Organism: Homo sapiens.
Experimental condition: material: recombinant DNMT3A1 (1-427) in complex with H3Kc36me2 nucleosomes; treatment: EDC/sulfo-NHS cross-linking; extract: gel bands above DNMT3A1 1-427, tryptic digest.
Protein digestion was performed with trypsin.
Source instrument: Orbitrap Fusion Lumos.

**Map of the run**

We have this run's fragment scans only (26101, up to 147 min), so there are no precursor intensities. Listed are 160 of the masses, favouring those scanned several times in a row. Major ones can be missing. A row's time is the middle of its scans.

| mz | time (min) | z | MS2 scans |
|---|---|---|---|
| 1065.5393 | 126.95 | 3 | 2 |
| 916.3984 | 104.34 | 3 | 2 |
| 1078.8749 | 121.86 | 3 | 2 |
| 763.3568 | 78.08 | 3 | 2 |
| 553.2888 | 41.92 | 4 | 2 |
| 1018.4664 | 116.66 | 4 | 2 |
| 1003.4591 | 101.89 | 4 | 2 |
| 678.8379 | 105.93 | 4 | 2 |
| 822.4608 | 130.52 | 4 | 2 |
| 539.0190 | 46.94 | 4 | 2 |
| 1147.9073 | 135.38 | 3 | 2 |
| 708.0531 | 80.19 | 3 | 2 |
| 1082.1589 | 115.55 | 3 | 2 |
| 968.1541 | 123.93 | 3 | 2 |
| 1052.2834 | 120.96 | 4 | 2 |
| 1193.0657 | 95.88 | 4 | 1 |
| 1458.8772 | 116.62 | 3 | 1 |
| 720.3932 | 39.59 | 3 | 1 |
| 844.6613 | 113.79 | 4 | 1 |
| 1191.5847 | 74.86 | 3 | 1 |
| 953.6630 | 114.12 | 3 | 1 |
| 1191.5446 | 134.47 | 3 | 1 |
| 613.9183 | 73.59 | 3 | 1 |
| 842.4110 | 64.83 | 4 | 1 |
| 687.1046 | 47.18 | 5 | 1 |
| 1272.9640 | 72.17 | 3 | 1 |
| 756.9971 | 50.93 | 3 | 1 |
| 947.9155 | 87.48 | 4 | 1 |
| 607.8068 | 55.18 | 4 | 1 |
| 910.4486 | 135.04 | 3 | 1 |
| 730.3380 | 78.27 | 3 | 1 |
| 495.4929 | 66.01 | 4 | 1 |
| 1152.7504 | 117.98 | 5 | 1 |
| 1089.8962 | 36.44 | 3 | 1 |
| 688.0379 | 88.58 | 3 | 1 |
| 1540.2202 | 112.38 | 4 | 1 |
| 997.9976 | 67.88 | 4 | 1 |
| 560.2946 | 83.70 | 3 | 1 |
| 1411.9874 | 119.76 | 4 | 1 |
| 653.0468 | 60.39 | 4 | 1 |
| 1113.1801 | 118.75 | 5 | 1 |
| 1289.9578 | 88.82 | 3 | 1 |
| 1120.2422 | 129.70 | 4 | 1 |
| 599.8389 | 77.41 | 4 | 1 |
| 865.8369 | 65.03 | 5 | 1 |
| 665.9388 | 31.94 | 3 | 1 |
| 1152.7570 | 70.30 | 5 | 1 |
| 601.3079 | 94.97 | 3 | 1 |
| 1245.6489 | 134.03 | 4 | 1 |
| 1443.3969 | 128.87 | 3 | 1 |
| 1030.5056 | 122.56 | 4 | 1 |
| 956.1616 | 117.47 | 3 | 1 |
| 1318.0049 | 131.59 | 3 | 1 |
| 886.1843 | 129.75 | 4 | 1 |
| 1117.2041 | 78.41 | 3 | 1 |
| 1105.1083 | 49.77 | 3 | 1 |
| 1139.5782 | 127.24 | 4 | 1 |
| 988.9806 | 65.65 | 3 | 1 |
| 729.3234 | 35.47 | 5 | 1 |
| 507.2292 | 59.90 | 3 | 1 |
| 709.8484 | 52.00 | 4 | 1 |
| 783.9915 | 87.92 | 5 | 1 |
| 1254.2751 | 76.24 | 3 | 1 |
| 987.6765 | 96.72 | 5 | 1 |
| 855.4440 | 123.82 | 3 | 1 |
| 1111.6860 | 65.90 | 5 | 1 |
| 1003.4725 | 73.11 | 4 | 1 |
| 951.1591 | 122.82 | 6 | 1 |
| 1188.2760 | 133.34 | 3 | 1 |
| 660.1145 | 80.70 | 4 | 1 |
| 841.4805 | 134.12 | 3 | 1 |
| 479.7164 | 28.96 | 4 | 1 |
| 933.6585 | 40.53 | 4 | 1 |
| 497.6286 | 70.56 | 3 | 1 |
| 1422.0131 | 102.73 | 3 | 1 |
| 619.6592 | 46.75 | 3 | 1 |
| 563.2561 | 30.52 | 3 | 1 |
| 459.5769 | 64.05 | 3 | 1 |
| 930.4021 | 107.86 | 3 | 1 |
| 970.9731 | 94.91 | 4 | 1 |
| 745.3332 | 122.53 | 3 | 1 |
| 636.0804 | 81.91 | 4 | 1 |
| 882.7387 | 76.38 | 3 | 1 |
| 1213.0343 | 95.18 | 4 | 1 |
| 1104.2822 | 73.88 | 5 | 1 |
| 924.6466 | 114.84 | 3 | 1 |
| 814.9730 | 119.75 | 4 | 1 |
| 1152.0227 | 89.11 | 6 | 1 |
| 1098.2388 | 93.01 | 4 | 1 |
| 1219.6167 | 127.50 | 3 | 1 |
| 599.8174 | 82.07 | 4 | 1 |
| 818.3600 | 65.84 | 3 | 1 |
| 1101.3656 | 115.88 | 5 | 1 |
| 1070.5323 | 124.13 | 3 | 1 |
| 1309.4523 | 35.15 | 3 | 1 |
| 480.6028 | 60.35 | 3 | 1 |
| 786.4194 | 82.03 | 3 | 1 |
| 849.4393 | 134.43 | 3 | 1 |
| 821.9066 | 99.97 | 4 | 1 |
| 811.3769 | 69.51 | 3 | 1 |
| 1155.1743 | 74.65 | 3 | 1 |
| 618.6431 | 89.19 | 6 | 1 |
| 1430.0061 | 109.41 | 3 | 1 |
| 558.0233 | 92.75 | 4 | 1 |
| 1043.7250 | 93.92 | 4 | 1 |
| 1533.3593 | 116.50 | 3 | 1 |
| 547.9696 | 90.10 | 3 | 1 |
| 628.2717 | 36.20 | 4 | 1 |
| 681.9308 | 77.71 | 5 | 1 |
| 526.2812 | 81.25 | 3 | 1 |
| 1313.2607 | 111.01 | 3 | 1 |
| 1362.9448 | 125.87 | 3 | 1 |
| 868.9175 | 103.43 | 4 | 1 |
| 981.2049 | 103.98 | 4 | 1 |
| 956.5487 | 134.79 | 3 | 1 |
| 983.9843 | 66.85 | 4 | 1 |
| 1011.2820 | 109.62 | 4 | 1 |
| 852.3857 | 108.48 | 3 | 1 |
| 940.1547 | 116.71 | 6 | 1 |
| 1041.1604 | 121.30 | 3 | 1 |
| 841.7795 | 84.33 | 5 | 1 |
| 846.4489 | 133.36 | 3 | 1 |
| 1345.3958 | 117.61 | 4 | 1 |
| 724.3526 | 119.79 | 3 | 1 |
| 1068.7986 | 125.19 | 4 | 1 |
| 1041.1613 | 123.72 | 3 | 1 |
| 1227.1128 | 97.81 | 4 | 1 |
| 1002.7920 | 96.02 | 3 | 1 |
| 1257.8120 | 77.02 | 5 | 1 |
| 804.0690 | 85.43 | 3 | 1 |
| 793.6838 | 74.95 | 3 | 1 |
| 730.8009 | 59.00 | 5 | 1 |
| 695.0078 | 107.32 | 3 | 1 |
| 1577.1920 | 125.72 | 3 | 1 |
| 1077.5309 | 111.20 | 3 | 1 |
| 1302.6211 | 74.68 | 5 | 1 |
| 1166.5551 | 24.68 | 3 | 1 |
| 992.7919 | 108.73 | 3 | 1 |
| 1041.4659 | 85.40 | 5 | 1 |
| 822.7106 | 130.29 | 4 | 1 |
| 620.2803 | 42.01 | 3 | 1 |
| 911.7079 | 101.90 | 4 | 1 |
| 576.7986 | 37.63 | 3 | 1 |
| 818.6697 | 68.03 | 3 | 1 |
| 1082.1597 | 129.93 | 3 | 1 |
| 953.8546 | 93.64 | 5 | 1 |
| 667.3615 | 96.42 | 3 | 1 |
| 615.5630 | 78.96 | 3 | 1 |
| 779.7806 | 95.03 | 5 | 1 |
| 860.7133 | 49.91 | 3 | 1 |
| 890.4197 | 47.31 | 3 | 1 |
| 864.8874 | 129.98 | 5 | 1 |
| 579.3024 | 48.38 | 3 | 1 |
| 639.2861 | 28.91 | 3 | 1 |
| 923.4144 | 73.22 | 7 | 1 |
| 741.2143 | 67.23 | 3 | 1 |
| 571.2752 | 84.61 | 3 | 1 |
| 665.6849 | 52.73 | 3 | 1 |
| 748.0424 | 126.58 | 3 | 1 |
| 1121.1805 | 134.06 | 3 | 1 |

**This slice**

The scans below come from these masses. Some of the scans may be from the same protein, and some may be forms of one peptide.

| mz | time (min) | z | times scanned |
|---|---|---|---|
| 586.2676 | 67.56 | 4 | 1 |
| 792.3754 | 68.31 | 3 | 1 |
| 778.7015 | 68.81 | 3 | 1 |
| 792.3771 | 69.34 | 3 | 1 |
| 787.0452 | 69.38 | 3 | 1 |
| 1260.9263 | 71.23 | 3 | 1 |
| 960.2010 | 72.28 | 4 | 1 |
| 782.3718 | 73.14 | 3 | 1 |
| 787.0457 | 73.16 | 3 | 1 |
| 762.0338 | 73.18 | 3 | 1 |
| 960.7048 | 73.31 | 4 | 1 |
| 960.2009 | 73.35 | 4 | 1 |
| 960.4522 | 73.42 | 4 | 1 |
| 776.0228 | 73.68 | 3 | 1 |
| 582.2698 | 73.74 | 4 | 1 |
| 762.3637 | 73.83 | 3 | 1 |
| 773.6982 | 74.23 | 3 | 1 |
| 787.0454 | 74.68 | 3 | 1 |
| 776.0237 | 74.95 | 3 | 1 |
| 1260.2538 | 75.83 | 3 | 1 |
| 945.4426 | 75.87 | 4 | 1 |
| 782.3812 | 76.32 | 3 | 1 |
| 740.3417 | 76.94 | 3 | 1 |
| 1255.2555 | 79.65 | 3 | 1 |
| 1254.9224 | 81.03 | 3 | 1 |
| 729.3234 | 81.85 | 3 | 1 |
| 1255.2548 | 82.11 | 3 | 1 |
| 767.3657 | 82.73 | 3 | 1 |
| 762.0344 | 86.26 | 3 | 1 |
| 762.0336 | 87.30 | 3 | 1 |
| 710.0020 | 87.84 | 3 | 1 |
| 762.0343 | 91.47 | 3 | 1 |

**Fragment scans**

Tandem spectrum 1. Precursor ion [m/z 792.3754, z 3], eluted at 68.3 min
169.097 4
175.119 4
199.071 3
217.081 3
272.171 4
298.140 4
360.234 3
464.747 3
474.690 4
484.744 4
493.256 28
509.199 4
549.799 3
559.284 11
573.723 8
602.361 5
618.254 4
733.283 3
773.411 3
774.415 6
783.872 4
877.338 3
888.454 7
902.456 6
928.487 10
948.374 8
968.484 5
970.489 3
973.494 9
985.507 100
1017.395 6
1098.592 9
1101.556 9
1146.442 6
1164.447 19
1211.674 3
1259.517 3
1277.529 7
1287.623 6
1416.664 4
Hits:
* SPSM(ox)AQDSGASELLPNGDLEK(cam)R 0.85
* anything else 0.15
From: DNA (cytosine-5)-methyltransferase 3A (DNMT3A, Q9Y6K1)
Peak identities:
mz,ion
175.119,y1
199.071,int(SE-18)
217.081,int(SE)
360.234,y2
484.744,y8-17^2
493.256,y8^2
549.799,y9^2
602.361,y4
618.254,b6
733.283,b7
774.415,y6
877.338,b9
888.454,y7
948.374,b10
968.484,y8-17
985.507,y8
1017.395,b11-18
1098.592,y9
1146.442,b12-18
1164.447,b12
1211.674,y10
1259.517,b13-18
1277.529,b13

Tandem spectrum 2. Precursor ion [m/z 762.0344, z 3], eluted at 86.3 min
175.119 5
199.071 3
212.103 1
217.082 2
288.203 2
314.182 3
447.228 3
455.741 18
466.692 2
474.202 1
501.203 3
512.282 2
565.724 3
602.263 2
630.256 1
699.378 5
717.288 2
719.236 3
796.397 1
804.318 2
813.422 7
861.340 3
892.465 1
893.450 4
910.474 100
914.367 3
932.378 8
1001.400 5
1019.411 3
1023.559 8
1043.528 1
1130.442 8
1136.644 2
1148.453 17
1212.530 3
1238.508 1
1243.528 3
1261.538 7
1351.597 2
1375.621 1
Hits: none found

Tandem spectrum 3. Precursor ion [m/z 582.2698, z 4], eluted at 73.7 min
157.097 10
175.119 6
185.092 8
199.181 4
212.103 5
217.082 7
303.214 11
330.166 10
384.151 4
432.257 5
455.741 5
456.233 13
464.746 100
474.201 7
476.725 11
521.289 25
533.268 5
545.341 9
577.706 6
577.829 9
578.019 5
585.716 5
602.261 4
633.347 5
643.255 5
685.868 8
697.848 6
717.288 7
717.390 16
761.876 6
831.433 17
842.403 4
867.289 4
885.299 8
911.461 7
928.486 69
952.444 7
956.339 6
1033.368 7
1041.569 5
Hits: no peptide assigned

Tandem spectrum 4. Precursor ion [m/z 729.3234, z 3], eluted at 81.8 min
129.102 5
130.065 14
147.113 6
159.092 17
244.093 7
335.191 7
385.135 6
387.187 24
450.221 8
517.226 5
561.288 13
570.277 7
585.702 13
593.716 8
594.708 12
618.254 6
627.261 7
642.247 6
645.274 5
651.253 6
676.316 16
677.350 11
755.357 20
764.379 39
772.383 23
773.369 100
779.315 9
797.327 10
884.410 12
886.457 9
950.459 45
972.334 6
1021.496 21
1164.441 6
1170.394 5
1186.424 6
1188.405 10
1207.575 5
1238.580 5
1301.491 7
Hits:
* SPSM(ox)AQDSGASELLPNGDLEK with an aluminium ion in place of three protons (+23.958 Da); the site is not settled 0.40
* anything else 0.60
From: DNA (cytosine-5)-methyltransferase 3A (DNMT3A, Q9Y6K1), if the peptide is right
Peak identities:
mz,ion
129.102,y1-18
147.113,y1
561.288,y5
618.254,b6
755.357,y7-17
772.383,y7
884.410,y17^2
1170.394,b12-18
1188.405,b12
1238.580,y11
1301.491,b13

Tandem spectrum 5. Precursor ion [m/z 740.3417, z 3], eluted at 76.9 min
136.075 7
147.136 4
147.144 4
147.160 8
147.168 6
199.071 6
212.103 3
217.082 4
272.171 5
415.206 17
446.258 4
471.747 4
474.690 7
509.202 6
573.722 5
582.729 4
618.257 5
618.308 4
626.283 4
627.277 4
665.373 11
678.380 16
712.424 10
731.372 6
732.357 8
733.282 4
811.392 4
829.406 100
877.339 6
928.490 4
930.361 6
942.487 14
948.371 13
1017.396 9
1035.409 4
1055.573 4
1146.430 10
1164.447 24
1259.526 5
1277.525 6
Compared with scan 1, this peptide measures about 156.10 Da lighter. The peaks in common include scan 1's b6, b7, b9, b10, b12 and b13. Moved by the same mass, divided by the ion's charge: that scan's y4 to 446.258 (y3 here), y6 to 618.308 (y5 here), y7 to 732.357 (y6 here), y8 to 829.406 (y7 here), y8^2 to 415.206 (y7^2 here).
Hits:
* SPSM(ox)AQDSGASELLPNGDLE(cam)K 0.55
* SPSM(ox)AQDSGASELLPNGDLEK(cam) 0.10
* SPSM(ox)AQDSGASELLPNGD(cam)LEK 0.05
* anything else 0.30
The doubt is over which residue is modified.
From: DNA (cytosine-5)-methyltransferase 3A (DNMT3A, Q9Y6K1), if the peptide is right
Peak identities (first sequence):
mz,ion
199.071,int(SE-18)
212.103,int(PN)
217.082,int(SE)
415.206,y7^2
446.258,y3
471.747,y8^2
618.257,b6
618.308,y5
732.357,y6
733.282,b7
811.392,y7-18
829.406,y7
877.339,b9
930.361,b10-18
942.487,y8
948.371,b10
1017.396,b11-18
1035.409,b11
1055.573,y9
1146.430,b12-18
1164.447,b12
1259.526,b13-18
1277.525,b13

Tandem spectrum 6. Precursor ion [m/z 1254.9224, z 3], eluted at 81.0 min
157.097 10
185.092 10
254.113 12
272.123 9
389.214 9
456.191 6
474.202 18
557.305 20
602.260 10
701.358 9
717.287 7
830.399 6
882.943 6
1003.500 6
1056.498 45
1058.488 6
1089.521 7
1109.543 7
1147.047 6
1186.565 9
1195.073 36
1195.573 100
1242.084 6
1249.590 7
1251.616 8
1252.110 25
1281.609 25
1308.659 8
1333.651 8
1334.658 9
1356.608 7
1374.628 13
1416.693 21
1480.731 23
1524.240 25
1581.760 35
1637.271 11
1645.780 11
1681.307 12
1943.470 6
Hits:
* SPSMAQDSGASELLPNGDLE(-h2o)KRSEPQPEEGSPAGGQK 0.15
* SPSMAQDSGASELLPNGDLEKRSE(-h2o)PQPEEGSPAGGQK 0.15
* SPSMAQDSGASELLPNGDLEKRS(-h2o)EPQPEEGSPAGGQK 0.10
* anything else 0.60
The doubt is over which residue is modified.
From: DNA (cytosine-5)-methyltransferase 3A (DNMT3A, Q9Y6K1), if the peptide is right
Peak identities (first sequence):
mz,ion
157.097,a2
185.092,b2
254.113,b3-18
272.123,b3
389.214,y4
456.191,b5-18
474.202,b5
557.305,y6
602.260,b6
701.358,y8
717.287,b7
830.399,y9
1003.500,y19^2
1056.498,y11
1089.521,y21^2
1186.565,y23-17^2
1195.073,y23^2
1195.573,y23^2 iso1
1251.616,y24^2
1281.609,y13
1356.608,b14-18
1374.628,b14

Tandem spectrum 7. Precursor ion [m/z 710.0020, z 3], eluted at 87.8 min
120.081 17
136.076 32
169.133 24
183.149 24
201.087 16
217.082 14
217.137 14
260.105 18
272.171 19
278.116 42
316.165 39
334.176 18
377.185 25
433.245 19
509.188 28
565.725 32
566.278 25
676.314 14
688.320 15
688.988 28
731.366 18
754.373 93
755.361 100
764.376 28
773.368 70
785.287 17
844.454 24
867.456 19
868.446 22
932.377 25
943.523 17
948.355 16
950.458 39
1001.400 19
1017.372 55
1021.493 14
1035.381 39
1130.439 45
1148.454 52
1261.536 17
Hits: no peptide assigned

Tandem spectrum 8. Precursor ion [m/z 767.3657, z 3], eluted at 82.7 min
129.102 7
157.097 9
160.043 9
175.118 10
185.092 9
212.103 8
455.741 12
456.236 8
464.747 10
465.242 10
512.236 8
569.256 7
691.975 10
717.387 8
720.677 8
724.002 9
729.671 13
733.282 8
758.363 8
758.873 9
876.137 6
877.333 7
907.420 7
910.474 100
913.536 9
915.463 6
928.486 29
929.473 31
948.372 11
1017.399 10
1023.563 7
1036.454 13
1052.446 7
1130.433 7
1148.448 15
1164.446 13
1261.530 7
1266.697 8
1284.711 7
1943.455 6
Hits: unassigned

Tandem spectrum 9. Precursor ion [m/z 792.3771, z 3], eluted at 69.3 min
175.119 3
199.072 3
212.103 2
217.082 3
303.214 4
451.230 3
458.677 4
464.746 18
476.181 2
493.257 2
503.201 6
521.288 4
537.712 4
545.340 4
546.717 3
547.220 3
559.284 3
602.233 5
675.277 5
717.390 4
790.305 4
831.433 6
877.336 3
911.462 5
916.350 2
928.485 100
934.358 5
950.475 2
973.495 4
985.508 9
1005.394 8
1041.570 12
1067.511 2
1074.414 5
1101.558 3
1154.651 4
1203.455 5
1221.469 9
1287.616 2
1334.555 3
Hits:
* (cam)-SPSM(ox)AQDSGASELLPNGDLEKR 0.70
* anything else 0.30
From: DNA (cytosine-5)-methyltransferase 3A (DNMT3A, Q9Y6K1), if the peptide is right
Peak identities:
mz,ion
175.119,y1
199.072,int(SE-18)
212.103,int(PN)
217.082,int(SE)
303.214,y2
464.746,y8^2
476.181,b4
521.288,y9^2
545.340,y4
547.220,b5
675.277,b6
717.390,y6
790.305,b7
831.433,y7
877.336,b8
911.462,y8-17
916.350,b9-18
928.485,y8
934.358,b9
950.475,y18^2
1005.394,b10
1041.570,y9
1067.511,y20^2
1074.414,b11-18
1154.651,y10
1203.455,b12-18
1221.469,b12
1334.555,b13

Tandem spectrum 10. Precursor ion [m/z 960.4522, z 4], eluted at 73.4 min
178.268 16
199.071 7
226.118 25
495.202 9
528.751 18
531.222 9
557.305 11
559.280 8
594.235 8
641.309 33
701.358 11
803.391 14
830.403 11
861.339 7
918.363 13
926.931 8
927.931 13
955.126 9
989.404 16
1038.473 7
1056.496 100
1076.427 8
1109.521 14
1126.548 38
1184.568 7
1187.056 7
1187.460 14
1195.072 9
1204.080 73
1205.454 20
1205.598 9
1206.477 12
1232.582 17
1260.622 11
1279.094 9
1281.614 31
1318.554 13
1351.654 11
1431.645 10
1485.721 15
Hits:
* (ac)-SPSM(ox)AQDSGASELLPNGDLEKRSEPQPEEGSPAGGQK 0.35
* anything else 0.65
From: DNA (cytosine-5)-methyltransferase 3A (DNMT3A, Q9Y6K1), if the peptide is right
Peak identities:
mz,ion
226.118,int(PQ)
528.751,y11^2
531.222,int(PSM(ox)AQ)
557.305,y6
641.309,y13^2
701.358,y8
830.403,y9
1056.496,y11
1184.568,y12
1195.072,y23-18^2
1204.080,y23^2
1260.622,y24^2
1281.614,y13

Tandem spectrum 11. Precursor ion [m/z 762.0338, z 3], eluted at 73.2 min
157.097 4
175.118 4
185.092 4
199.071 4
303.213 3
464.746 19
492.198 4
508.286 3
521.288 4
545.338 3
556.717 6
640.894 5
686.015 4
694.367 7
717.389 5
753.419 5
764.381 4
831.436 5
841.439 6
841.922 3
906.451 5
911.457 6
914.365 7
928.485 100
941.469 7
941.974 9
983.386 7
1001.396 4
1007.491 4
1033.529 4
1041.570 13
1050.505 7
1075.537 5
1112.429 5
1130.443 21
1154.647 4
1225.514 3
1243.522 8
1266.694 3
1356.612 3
Hits:
* SPSMAQD(-h2o)SGASELLPNGDLEKR 0.35
* SPSMAQDS(-h2o)GASELLPNGDLEKR 0.30
* SPSMAQDSGAS(-h2o)ELLPNGDLEKR 0.15
* SPSMAQDSGASE(-h2o)LLPNGDLEKR 0.10
The doubt is over which residue is modified.
From: DNA (cytosine-5)-methyltransferase 3A (DNMT3A, Q9Y6K1)
Peak identities (first sequence):
mz,ion
157.097,a2
175.118,y1
185.092,b2
303.213,y2
464.746,y8^2
521.288,y9^2
545.338,y4
717.389,y6
831.436,y7
841.922,y16^2
911.457,y8-17
914.365,b10
928.485,y8
941.469,y18^2
941.974,y18^2 iso1
983.386,b11-18
1001.396,b11
1041.570,y9
1050.505,y20^2
1112.429,b12-18
1130.443,b12
1154.647,y10
1225.514,b13-18
1243.522,b13
1356.612,b14

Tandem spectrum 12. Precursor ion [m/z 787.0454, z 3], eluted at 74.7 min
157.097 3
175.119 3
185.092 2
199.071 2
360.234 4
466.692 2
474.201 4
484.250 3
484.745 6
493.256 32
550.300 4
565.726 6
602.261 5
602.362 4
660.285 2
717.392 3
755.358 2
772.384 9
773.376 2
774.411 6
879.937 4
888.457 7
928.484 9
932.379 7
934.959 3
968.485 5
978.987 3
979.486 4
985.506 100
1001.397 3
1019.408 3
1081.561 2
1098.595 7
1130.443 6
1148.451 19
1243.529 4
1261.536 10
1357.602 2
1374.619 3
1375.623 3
Against scan 1, this peptide measures about 15.99 Da lighter. Recurring here: scan 1's y1, y2, y4, y6, y7, y8, y8^2 and y9. Moved by the same mass: scan 1's b6 to 602.261, b10 to 932.379, b12 to 1148.451, b13 to 1261.536.
Hits:
* SPSMAQDSGASELLPNGDLEK(cam)R 0.85
* anything else 0.15
From: DNA (cytosine-5)-methyltransferase 3A (DNMT3A, Q9Y6K1)
Peak identities:
mz,ion
157.097,a2
175.119,y1
185.092,b2
360.234,y2
474.201,b5
484.250,y8-18^2
484.745,y8-17^2
493.256,y8^2
602.261,b6
602.362,y4
717.392,y5
774.411,y6
888.457,y7
932.379,b10
934.959,y17-17^2
968.485,y8-17
978.987,y18^2
979.486,y18^2 iso1
985.506,y8
1001.397,b11-18
1019.408,b11
1081.561,y9-17
1098.595,y9
1130.443,b12-18
1148.451,b12
1243.529,b13-18
1261.536,b13
1357.602,b14-17
1374.619,b14
1375.623,b14 iso1

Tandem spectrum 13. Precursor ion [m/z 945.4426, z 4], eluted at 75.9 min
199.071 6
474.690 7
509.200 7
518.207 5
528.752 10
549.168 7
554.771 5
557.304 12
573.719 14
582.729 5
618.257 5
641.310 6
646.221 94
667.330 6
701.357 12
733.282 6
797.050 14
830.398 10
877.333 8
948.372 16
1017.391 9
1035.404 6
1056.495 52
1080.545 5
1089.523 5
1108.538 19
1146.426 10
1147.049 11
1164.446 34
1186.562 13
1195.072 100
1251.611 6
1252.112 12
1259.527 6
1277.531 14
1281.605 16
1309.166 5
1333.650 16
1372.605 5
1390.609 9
Hits:
* SPSM(ox)AQDSGASELLPNGDLE(-h2o)KRSEPQPEEGSPAGGQK 0.10
* SPSM(ox)AQDSGASELLPNGDLEKRSE(-h2o)PQPEEGSPAGGQK 0.10
* SPSM(ox)AQDSGASELLPNGD(-h2o)LEKRSEPQPEEGSPAGGQK 0.10
* SPSM(ox)AQDSGASELLPNGDLEKRS(-h2o)EPQPEEGSPAGGQK 0.05
* anything else 0.65
The doubt is over which residue is modified.
From: DNA (cytosine-5)-methyltransferase 3A (DNMT3A, Q9Y6K1), if the peptide is right
Peak identities (first sequence):
mz,ion
528.752,y11^2
557.304,y6
618.257,b6
641.310,y13^2
701.357,y8
733.282,b7
797.050,y23^3
830.398,y9
877.333,b9
948.372,b10
1017.391,b11-18
1035.404,b11
1056.495,y11
1089.523,y21^2
1146.426,b12-18
1164.446,b12
1186.562,y23-17^2
1195.072,y23^2
1251.611,y24^2
1252.112,y24^2 iso1
1259.527,b13-18
1277.531,b13
1281.605,y13
1372.605,b14-18
1390.609,b14

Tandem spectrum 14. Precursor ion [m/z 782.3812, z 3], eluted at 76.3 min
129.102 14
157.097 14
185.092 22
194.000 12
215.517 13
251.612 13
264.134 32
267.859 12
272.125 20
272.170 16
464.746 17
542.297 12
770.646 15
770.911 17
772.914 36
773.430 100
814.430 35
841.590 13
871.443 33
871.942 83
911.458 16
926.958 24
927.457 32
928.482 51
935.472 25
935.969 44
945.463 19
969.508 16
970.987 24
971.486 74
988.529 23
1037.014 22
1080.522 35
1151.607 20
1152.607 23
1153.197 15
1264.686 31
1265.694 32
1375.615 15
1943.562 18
Hits:
* SPSMAQDSGASELLPNGDLEK(ac)R picked at isotope +1 0.35
* anything else 0.65
From: DNA (cytosine-5)-methyltransferase 3A (DNMT3A, Q9Y6K1), if the peptide is right
Peak identities:
mz,ion
157.097,a2
185.092,b2
272.125,b3
542.297,y9^2
770.911,y14^2
814.430,y15^2
871.942,y16^2
926.958,y17-18^2
927.457,y17-17^2
935.969,y17^2
971.486,y18^2
1037.014,y19^2
1080.522,y20^2

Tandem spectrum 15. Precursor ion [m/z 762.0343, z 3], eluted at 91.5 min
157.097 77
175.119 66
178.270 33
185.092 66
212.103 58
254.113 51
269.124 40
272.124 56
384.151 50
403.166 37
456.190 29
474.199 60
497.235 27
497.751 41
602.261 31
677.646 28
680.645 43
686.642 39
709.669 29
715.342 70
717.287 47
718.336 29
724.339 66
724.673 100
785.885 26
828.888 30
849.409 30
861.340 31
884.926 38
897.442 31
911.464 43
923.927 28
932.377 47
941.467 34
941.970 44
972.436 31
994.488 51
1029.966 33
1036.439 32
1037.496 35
Hits: unassigned

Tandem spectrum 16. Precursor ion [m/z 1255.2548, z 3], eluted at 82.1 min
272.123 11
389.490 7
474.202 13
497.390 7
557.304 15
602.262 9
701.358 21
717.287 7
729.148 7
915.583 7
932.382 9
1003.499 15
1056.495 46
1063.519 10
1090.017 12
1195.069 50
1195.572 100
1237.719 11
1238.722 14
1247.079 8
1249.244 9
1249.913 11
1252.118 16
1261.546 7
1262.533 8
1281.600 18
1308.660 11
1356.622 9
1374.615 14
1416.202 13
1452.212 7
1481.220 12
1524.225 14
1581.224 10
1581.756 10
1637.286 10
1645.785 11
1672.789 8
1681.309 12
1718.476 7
Hits: unassigned

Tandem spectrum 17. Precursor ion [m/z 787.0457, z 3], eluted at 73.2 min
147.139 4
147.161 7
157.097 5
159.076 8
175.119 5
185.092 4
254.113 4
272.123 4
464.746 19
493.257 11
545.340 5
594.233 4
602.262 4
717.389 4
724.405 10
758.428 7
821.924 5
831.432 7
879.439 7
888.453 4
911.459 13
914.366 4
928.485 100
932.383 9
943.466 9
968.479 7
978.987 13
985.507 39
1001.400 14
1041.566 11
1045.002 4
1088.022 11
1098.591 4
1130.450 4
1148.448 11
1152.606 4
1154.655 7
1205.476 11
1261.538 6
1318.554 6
The same precursor as scan 12, but 2 min earlier. A modification may sit on another residue here, which would move the fragments between the two sites. Shared peaks include that scan's b2, b6, b10, y1 and y18^2.
Hits:
* SPSMAQDSGASE(cam)LLPNGDLEKR 0.70
* anything else 0.30
From: DNA (cytosine-5)-methyltransferase 3A (DNMT3A, Q9Y6K1), if the peptide is right
Peak identities:
mz,ion
157.097,a2
159.076,int(AS)
175.119,y1
185.092,b2
254.113,b3-18
272.123,b3
464.746,y8^2
545.340,y4
602.262,b6
717.389,y6
821.924,y15^2
831.432,y7
879.439,y16^2
911.459,y8-17
914.366,b10-18
928.485,y8
932.383,b10
943.466,y17^2
978.987,y18^2
1001.400,b11-18
1041.566,y9
1088.022,y20^2
1154.655,y10
1205.476,b12
1318.554,b13

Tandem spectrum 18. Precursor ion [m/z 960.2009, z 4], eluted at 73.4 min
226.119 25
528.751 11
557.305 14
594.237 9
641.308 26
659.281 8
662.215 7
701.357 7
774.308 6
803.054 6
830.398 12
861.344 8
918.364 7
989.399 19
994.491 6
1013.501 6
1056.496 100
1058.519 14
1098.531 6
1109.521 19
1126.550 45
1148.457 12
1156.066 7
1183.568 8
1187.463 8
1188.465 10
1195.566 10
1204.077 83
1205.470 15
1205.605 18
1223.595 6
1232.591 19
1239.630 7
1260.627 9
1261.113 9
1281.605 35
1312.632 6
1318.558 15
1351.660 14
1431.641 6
Hits:
* (cam)-SPSMAQDSGASELLPNGDLEKRSEPQPEEGSPAGGQK 0.35
* anything else 0.65
From: DNA (cytosine-5)-methyltransferase 3A (DNMT3A, Q9Y6K1), if the peptide is right
Peak identities:
mz,ion
226.119,int(PQ)
528.751,y11^2
557.305,y6
641.308,y13^2
659.281,b6
701.357,y8
774.308,b7
803.054,y23^3
830.398,y9
861.344,b8
918.364,b9
989.399,b10
1056.496,y11
1098.531,y21^2
1187.463,b12-18
1188.465,b12-18 iso1
1195.566,y23-17^2
1204.077,y23^2
1205.470,b12
1260.627,y24^2
1281.605,y13
1318.558,b13
1431.641,b14

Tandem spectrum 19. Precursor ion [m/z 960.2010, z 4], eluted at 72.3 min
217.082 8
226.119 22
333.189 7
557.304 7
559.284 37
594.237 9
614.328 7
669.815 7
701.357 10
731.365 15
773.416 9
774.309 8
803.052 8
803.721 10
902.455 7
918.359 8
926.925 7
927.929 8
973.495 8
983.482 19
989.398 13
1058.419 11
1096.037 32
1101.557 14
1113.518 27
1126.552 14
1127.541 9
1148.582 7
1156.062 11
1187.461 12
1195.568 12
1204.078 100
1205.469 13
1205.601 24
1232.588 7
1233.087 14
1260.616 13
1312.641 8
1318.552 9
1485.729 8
Hits:
* (cam)-SPSMAQDSGASELLPNGDLEKRSEPQPEEGSPAGGQK 0.30
* anything else 0.70
From: DNA (cytosine-5)-methyltransferase 3A (DNMT3A, Q9Y6K1), if the peptide is right
Peak identities:
mz,ion
226.119,int(PAG)
557.304,y6
701.357,y8
774.309,b7
803.052,y23^3
918.359,b9
989.398,b10
1058.419,b11-18
1187.461,b12-18
1195.568,y23-17^2
1204.078,y23^2
1205.469,b12
1260.616,y24^2
1318.552,b13

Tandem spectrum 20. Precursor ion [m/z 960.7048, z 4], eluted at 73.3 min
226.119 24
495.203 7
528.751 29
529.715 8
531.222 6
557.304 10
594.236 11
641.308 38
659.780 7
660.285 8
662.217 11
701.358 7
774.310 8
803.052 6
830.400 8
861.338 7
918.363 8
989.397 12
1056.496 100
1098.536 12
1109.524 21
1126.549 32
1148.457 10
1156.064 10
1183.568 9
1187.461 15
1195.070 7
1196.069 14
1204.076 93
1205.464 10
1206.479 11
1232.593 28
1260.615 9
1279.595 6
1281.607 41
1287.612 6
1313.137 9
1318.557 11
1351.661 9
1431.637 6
Hits:
* (ac)-SPSM(ox)AQDSGASELLPNGDLEKRSEPQPEEGSPAGGQK picked at isotope +1 0.90
From: DNA (cytosine-5)-methyltransferase 3A (DNMT3A, Q9Y6K1)
Peak identities:
mz,ion
226.119,int(PQ)
528.751,y11^2
531.222,int(PSM(ox)AQ)
557.304,y6
641.308,y13^2
701.358,y8
803.052,y23^3
830.400,y9
1056.496,y11
1098.536,y21^2
1195.070,y23-18^2
1204.076,y23^2
1260.615,y24^2
1279.595,b24^2
1281.607,y13

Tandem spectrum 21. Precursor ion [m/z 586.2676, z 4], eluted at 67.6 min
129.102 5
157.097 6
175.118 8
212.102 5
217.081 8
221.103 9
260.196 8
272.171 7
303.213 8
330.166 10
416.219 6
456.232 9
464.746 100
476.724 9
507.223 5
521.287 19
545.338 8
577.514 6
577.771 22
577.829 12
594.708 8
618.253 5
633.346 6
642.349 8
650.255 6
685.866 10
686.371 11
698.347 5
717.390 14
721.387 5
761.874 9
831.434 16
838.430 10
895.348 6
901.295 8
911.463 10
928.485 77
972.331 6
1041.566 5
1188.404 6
Hits:
* SPSM(ox)AQDSGASELLPNGDLEKR with an aluminium ion in place of three protons (+23.958 Da) (unlocalised) 0.85
* anything else 0.15
From: DNA (cytosine-5)-methyltransferase 3A (DNMT3A, Q9Y6K1)
Peak identities:
mz,ion
157.097,a2
175.118,y1
212.102,int(PN)
217.081,int(SE)
303.213,y2
330.166,int(SEL)
416.219,y7^2
456.232,y8-17^2
464.746,y8^2
521.287,y9^2
545.338,y4
577.829,y10^2
618.253,b6
633.346,y11-18^2
642.349,y11^2
685.866,y12^2
686.371,y12^2 iso1
717.390,y6
721.387,y13^2
831.434,y7
901.295,b9
911.463,y8-17
928.485,y8
972.331,b10
1041.566,y9
1188.404,b12

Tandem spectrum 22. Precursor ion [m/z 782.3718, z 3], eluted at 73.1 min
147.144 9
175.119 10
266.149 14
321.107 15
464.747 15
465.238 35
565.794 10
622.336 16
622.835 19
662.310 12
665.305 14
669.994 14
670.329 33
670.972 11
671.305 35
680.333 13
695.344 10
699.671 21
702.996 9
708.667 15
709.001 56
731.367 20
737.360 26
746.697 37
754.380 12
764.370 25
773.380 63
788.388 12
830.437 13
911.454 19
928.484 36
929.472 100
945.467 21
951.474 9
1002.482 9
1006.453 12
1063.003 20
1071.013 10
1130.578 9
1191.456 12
Hits:
* (carb)-SPSMAQDSGASELLPNGDLEKR 0.25
* anything else 0.75
From: DNA (cytosine-5)-methyltransferase 3A (DNMT3A, Q9Y6K1), if the peptide is right
Peak identities:
mz,ion
175.119,y1
464.747,y8^2
911.454,y8-17
928.484,y8
1191.456,b12

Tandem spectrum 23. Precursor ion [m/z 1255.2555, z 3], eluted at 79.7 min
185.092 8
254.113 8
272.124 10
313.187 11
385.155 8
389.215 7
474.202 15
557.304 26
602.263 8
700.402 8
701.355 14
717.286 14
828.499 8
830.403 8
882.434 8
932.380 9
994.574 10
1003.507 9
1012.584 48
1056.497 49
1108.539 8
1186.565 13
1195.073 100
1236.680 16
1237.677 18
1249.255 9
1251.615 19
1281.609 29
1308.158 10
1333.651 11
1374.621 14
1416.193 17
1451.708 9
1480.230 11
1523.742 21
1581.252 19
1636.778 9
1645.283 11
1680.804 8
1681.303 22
Hits:
* SPSMAQDSGASELLPN(-nh3)GDLEKRSEPQPEEGSPAGGQK 0.30
* anything else 0.70
From: DNA (cytosine-5)-methyltransferase 3A (DNMT3A, Q9Y6K1), if the peptide is right
Peak identities:
mz,ion
185.092,b2
254.113,b3-18
272.124,b3
385.155,b4-18
389.215,y4
474.202,b5
557.304,y6
602.263,b6
701.355,y8
717.286,b7
830.403,y9
882.434,y17-18^2
932.380,b10
1003.507,y19-18^2
1056.497,y11
1186.565,y23-18^2
1249.255,p-18^3
1281.609,y13
1374.621,b14
1681.303,y33^2

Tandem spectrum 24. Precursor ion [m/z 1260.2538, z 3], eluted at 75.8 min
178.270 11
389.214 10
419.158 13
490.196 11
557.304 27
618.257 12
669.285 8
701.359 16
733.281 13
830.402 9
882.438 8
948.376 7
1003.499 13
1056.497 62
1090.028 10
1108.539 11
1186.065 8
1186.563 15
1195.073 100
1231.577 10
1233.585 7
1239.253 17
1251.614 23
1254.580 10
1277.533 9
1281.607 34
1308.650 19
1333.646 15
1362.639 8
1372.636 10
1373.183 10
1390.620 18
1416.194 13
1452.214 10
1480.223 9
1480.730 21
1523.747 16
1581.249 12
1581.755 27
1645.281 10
Hits:
* SPSM(ox)AQDSGASELLPNGDLEKRSE(-h2o)PQPEEGSPAGGQK 0.20
* SPSM(ox)AQDSGASELLPNGDLEKRS(-h2o)EPQPEEGSPAGGQK 0.15
* anything else 0.65
The doubt is over which residue is modified.
From: DNA (cytosine-5)-methyltransferase 3A (DNMT3A, Q9Y6K1), if the peptide is right
Peak identities (first sequence):
mz,ion
389.214,y4
419.158,b4
490.196,b5
557.304,y6
618.257,b6
669.285,b7-64
701.359,y8
733.281,b7
830.402,y9
882.438,y17^2
948.376,b10
1003.499,y19^2
1056.497,y11
1186.065,y23-18^2
1186.563,y23-17^2
1195.073,y23^2
1251.614,y24^2
1254.580,p-17^3
1277.533,b13
1281.607,y13
1390.620,b14
1416.194,y27^2
1480.223,y29^2
1480.730,y29^2 iso1
1523.747,y30^2
1581.249,y31^2
1581.755,y31^2 iso1
1645.281,y32^2

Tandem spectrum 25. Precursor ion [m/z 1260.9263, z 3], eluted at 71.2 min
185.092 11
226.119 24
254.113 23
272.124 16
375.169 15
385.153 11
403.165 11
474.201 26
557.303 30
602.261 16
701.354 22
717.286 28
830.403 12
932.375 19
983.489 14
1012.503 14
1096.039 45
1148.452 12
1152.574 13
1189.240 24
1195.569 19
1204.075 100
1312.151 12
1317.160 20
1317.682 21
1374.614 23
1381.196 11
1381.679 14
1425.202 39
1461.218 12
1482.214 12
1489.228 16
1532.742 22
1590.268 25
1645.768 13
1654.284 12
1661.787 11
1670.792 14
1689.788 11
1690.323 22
Compared with scan 12, this peptide measures about 1421.64 Da heavier. The peaks in common include scan 12's b2, b5, b6, b10, b12 and b14. Shifted by that mass, divided by the ion's charge: scan 12's y8^2 to 1204.075 (y23^2 here).
Hits:
* SPSMAQDSGASELLPNGDLEKRSEPQPEEGSPAGGQK 0.90
From: DNA (cytosine-5)-methyltransferase 3A (DNMT3A, Q9Y6K1)
Peak identities:
mz,ion
185.092,b2
226.119,int(PQ)
254.113,b3-18
272.124,b3
375.169,a4
385.153,b4-18
403.165,b4
474.201,b5
557.303,y6
602.261,b6
701.354,y8
717.286,b7
830.403,y9
932.375,b10
1012.503,y19^2
1148.452,b12
1195.569,y23-17^2
1204.075,y23^2
1317.160,y25^2
1374.614,b14
1381.679,y26^2
1425.202,y27^2
1489.228,y29^2
1532.742,y30^2
1590.268,y31^2
1645.768,y32-17^2
1654.284,y32^2

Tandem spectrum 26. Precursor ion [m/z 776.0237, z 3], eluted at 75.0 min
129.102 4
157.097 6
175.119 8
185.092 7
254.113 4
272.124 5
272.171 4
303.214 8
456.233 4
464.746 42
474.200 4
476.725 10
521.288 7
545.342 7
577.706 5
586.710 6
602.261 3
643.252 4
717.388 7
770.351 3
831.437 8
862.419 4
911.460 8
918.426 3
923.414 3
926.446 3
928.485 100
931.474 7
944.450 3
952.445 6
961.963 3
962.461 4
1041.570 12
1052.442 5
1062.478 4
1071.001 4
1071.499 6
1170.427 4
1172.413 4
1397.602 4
Compared with scan 21, the neutral mass is about 15.99 Da lighter. The peaks in common include that scan's y2, y4, y6, y7, y8, y8^2, y9 and y9^2. Moved by the same mass: that scan's b6 to 602.261, b12 to 1172.413.
Hits:
* SPSMAQDSGASELLPNGDLEKR with an aluminium ion in place of three protons (+23.958 Da); the site is not settled 0.90
From: DNA (cytosine-5)-methyltransferase 3A (DNMT3A, Q9Y6K1)
Peak identities:
mz,ion
157.097,a2
175.119,y1
185.092,b2
254.113,b3-18
272.124,b3
303.214,y2
456.233,y8-17^2
464.746,y8^2
474.200,b5
521.288,y9^2
545.342,y4
602.261,b6
717.388,y6
770.351,p-17^3
831.437,y7
911.460,y8-17
918.426,y17-17^2
928.485,y8
962.461,y18^2
1041.570,y9
1062.478,y20-18^2
1071.499,y20^2
1172.413,b12

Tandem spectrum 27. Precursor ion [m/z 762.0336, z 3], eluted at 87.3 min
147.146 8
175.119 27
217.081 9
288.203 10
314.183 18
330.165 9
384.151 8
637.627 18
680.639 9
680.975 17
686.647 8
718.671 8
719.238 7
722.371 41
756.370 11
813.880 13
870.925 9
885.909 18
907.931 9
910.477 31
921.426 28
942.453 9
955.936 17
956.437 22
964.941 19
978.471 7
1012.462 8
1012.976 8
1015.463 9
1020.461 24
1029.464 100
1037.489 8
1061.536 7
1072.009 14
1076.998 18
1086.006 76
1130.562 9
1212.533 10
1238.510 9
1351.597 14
Hits:
* SPSMAQDSGASELLPNGDLE(-h2o)KR 0.20
* SPSMAQDSGASELLPNGD(-h2o)LEKR 0.15
* anything else 0.65
The doubt is over which residue is modified.
From: DNA (cytosine-5)-methyltransferase 3A (DNMT3A, Q9Y6K1), if the peptide is right
Peak identities (first sequence):
mz,ion
175.119,y1
756.370,p-17^3
910.477,y8

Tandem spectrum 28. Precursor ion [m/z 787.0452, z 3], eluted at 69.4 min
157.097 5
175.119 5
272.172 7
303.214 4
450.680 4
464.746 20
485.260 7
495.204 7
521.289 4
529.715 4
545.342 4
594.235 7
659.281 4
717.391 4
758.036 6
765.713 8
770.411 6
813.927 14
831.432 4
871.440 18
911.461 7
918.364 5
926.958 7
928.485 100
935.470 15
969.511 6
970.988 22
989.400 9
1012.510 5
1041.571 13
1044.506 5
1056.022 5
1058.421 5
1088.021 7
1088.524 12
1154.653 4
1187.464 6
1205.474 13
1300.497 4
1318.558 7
Against scan 26, this peptide measures about 33.06 Da heavier. Shared peaks include scan 26's y2, y4, y6, y7, y8, y8^2, y9 and y9^2. Shifted by that mass, divided by the ion's charge: that scan's b12 to 1205.474, y20^2 to 1088.021.
Hits:
* SPSM(cam)AQDSGASELLPNGDLEKR 0.60
* SPSMAQD(cam)SGASELLPNGDLEKR 0.10
* anything else 0.30
The doubt is over which residue is modified.
From: DNA (cytosine-5)-methyltransferase 3A (DNMT3A, Q9Y6K1), if the peptide is right
Peak identities (first sequence):
mz,ion
157.097,a2
175.119,y1
303.214,y2
464.746,y8^2
521.289,y9^2
545.342,y4
659.281,b6
717.391,y6
758.036,y21^3
831.432,y7
911.461,y8-17
918.364,b9
928.485,y8
989.400,b10
1041.571,y9
1044.506,y19^2
1058.421,b11-18
1088.021,y20^2
1088.524,y20^2 iso1
1154.653,y10
1187.464,b12-18
1205.474,b12
1318.558,b13

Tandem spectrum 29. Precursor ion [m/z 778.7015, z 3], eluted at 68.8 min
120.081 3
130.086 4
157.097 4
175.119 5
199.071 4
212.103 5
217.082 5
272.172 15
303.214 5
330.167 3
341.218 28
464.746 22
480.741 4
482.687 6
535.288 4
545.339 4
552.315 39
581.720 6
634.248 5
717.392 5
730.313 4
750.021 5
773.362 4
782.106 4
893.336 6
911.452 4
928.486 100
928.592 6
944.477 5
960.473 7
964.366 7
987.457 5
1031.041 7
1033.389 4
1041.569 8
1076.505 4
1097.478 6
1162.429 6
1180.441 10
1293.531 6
Hits:
* SP(ox)SM(ox)AQDSGASELLPNGDLEKR 0.35
* anything else 0.65
From: DNA (cytosine-5)-methyltransferase 3A (DNMT3A, Q9Y6K1), if the peptide is right
Peak identities:
mz,ion
175.119,y1
199.071,int(SE-18)
212.103,int(PN)
217.082,int(SE)
303.214,y2
330.167,int(SEL)
464.746,y8^2
545.339,y4
634.248,b6
717.392,y6
893.336,b9
911.452,y8-17
928.486,y8
964.366,b10
1033.389,b11-18
1041.569,y9
1162.429,b12-18
1180.441,b12
1293.531,b13

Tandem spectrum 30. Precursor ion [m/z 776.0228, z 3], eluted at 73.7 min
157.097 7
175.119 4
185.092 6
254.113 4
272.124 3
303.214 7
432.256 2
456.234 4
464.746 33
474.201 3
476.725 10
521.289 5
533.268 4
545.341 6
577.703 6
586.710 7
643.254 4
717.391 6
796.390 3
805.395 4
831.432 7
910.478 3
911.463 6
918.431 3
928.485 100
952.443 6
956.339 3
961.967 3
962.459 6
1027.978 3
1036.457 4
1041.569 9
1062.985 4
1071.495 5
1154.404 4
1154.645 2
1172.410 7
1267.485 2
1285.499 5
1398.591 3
The same precursor as scan 26. A modification may sit on another residue here, which would move the fragments between the two sites. Shared peaks include that scan's y6, y7, y8, y8^2, y9, y9^2, y18^2 and y20^2.
Hits:
* SPSMAQDSGASELLPNGDLEKR, carrying an aluminium ion in place of three protons (+23.958 Da) at an undetermined site 0.90
From: DNA (cytosine-5)-methyltransferase 3A (DNMT3A, Q9Y6K1)
Peak identities:
mz,ion
157.097,a2
175.119,y1
185.092,b2
254.113,b3-18
272.124,b3
303.214,y2
432.256,y3
456.234,y8-17^2
464.746,y8^2
474.201,b5
521.289,y9^2
545.341,y4
717.391,y6
831.432,y7
910.478,y8-18
911.463,y8-17
918.431,y17-17^2
928.485,y8
956.339,b10
962.459,y18^2
1027.978,y19^2
1041.569,y9
1062.985,y20-17^2
1071.495,y20^2
1154.404,b12-18
1154.645,y10
1172.410,b12
1267.485,b13-18
1285.499,b13
1398.591,b14

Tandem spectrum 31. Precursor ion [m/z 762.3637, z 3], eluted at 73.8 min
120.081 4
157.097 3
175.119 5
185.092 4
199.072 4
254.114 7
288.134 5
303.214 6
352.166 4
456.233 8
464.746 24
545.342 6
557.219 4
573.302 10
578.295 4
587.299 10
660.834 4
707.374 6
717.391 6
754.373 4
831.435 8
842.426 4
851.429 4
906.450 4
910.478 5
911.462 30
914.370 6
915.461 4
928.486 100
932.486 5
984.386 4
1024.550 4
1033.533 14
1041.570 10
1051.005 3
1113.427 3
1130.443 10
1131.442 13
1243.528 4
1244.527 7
Hits: no peptide assigned

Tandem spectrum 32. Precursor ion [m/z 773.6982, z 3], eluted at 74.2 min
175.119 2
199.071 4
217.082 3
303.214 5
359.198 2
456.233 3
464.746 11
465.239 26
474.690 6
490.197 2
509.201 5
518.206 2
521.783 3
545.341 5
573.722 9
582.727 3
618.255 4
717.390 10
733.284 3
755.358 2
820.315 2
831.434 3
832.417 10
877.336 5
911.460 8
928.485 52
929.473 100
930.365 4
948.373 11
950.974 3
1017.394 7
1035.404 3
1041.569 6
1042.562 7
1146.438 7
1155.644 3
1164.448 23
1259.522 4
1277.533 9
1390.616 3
Compared with scan 1, this peptide measures about 56.03 Da lighter. The peaks in common include scan 1's b6, b7, b9, b10, b12, b13 and y1. Shifted by that mass, divided by the ion's charge: that scan's y7 to 832.417, y8 to 929.473, y8^2 to 465.239, y9 to 1042.562, y9^2 to 521.783.
Hits:
* SPSM(ox)AQDSGASELLPN(deam)GDLEKR 0.65
* PSSM(ox)AQDSGASELLPN(deam)GDLEKR 0.30
These differ by one swap of neighbours.
From: DNA (cytosine-5)-methyltransferase 3A (DNMT3A, Q9Y6K1), if the peptide is right
Peak identities (first sequence):
mz,ion
175.119,y1
199.071,int(SE-18)
217.082,int(SE)
303.214,y2
359.198,y6^2
456.233,y8-18^2
465.239,y8^2
490.197,b5
521.783,y9^2
545.341,y4
618.255,b6
717.390,y6
733.284,b7
820.315,b8
832.417,y7
877.336,b9
911.460,y8-18
929.473,y8
930.365,b10-18
948.373,b10
950.974,y18^2
1017.394,b11-18
1035.404,b11
1042.562,y9
1146.438,b12-18
1155.644,y10
1164.448,b12
1259.522,b13-18
1277.533,b13
1390.616,b14

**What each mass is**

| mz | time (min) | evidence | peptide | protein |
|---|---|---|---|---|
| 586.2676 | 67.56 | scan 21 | SPSM(ox)AQDSGASELLPNGDLEKR + an aluminium ion in place of three protons (+23.958 Da) (site open) | DNMT3A |
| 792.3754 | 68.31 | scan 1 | SPSM(ox)AQDSGASELLPNGDLEK(cam)R | DNMT3A |
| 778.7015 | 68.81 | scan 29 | SP(ox)SM(ox)AQDSGASELLPNGDLEKR (only a guess) | DNMT3A, if the peptide is right |
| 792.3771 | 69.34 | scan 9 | (cam)-SPSM(ox)AQDSGASELLPNGDLEKR (uncertain) | DNMT3A, if the peptide is right |
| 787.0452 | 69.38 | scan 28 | SPSM(cam)AQDSGASELLPNGDLEKR (uncertain) | DNMT3A, if the peptide is right |
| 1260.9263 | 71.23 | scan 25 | SPSMAQDSGASELLPNGDLEKRSEPQPEEGSPAGGQK | DNMT3A |
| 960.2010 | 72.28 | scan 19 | (cam)-SPSMAQDSGASELLPNGDLEKRSEPQPEEGSPAGGQK (only a guess) | DNMT3A, if the peptide is right |
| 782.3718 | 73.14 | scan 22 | (carb)-SPSMAQDSGASELLPNGDLEKR (only a guess) | DNMT3A, if the peptide is right |
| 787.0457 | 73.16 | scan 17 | SPSMAQDSGASE(cam)LLPNGDLEKR (uncertain) | DNMT3A, if the peptide is right |
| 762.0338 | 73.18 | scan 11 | SPSMAQD(-h2o)SGASELLPNGDLEKR (site uncertain) | DNMT3A |
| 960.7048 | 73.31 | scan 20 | (ac)-SPSM(ox)AQDSGASELLPNGDLEKRSEPQPEEGSPAGGQK picked at isotope +1 | DNMT3A |
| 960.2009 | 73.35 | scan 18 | (cam)-SPSMAQDSGASELLPNGDLEKRSEPQPEEGSPAGGQK (only a guess) | DNMT3A, if the peptide is right |
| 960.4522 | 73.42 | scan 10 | (ac)-SPSM(ox)AQDSGASELLPNGDLEKRSEPQPEEGSPAGGQK (only a guess) | DNMT3A, if the peptide is right |
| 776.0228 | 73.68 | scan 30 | SPSMAQDSGASELLPNGDLEKR with an aluminium ion in place of three protons (+23.958 Da); the site is not settled | DNMT3A |
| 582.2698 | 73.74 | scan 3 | unknown | - |
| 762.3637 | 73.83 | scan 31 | unknown | - |
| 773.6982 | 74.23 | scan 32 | SPSM(ox)AQDSGASELLPN(deam)GDLEKR (uncertain) | DNMT3A, if the peptide is right |
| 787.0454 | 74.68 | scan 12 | SPSMAQDSGASELLPNGDLEK(cam)R | DNMT3A |
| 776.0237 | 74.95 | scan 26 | SPSMAQDSGASELLPNGDLEKR, carrying an aluminium ion in place of three protons (+23.958 Da) at an undetermined site | DNMT3A |
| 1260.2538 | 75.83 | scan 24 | SPSM(ox)AQDSGASELLPNGDLEKRSE(-h2o)PQPEEGSPAGGQK (only a guess) | DNMT3A, if the peptide is right |
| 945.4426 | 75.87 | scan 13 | SPSM(ox)AQDSGASELLPNGDLE(-h2o)KRSEPQPEEGSPAGGQK (only a guess) | DNMT3A, if the peptide is right |
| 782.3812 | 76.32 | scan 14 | SPSMAQDSGASELLPNGDLEK(ac)R picked at isotope +1 (only a guess) | DNMT3A, if the peptide is right |
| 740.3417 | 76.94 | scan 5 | SPSM(ox)AQDSGASELLPNGDLE(cam)K (uncertain) | DNMT3A, if the peptide is right |
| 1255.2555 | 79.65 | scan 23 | SPSMAQDSGASELLPN(-nh3)GDLEKRSEPQPEEGSPAGGQK (only a guess) | DNMT3A, if the peptide is right |
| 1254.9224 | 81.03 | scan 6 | SPSMAQDSGASELLPNGDLE(-h2o)KRSEPQPEEGSPAGGQK (only a guess) | DNMT3A, if the peptide is right |
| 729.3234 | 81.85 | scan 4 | SPSM(ox)AQDSGASELLPNGDLEK plus an aluminium ion in place of three protons (+23.958 Da), site not determined (only a guess) | DNMT3A, if the peptide is right |
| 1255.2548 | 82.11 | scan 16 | unknown | - |
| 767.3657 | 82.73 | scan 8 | unknown | - |
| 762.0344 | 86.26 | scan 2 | unknown | - |
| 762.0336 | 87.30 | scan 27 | SPSMAQDSGASELLPNGDLE(-h2o)KR (only a guess) | DNMT3A, if the peptide is right |
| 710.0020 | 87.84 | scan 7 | unknown | - |
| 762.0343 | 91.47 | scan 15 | unknown | - |

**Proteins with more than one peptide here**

- Scans 1, 11, 12, 20, 21, 25, 26 and 30: 2 peptides of DNA (cytosine-5)-methyltransferase 3A (DNMT3A, Q9Y6K1). These scans cover residues 75-111 of its 912 residues. Scans 4, 5, 6, 9, 10, 13, 14, 17, 18, 19, 22, 23, 24, 27, 28, 29 and 32 may belong here too.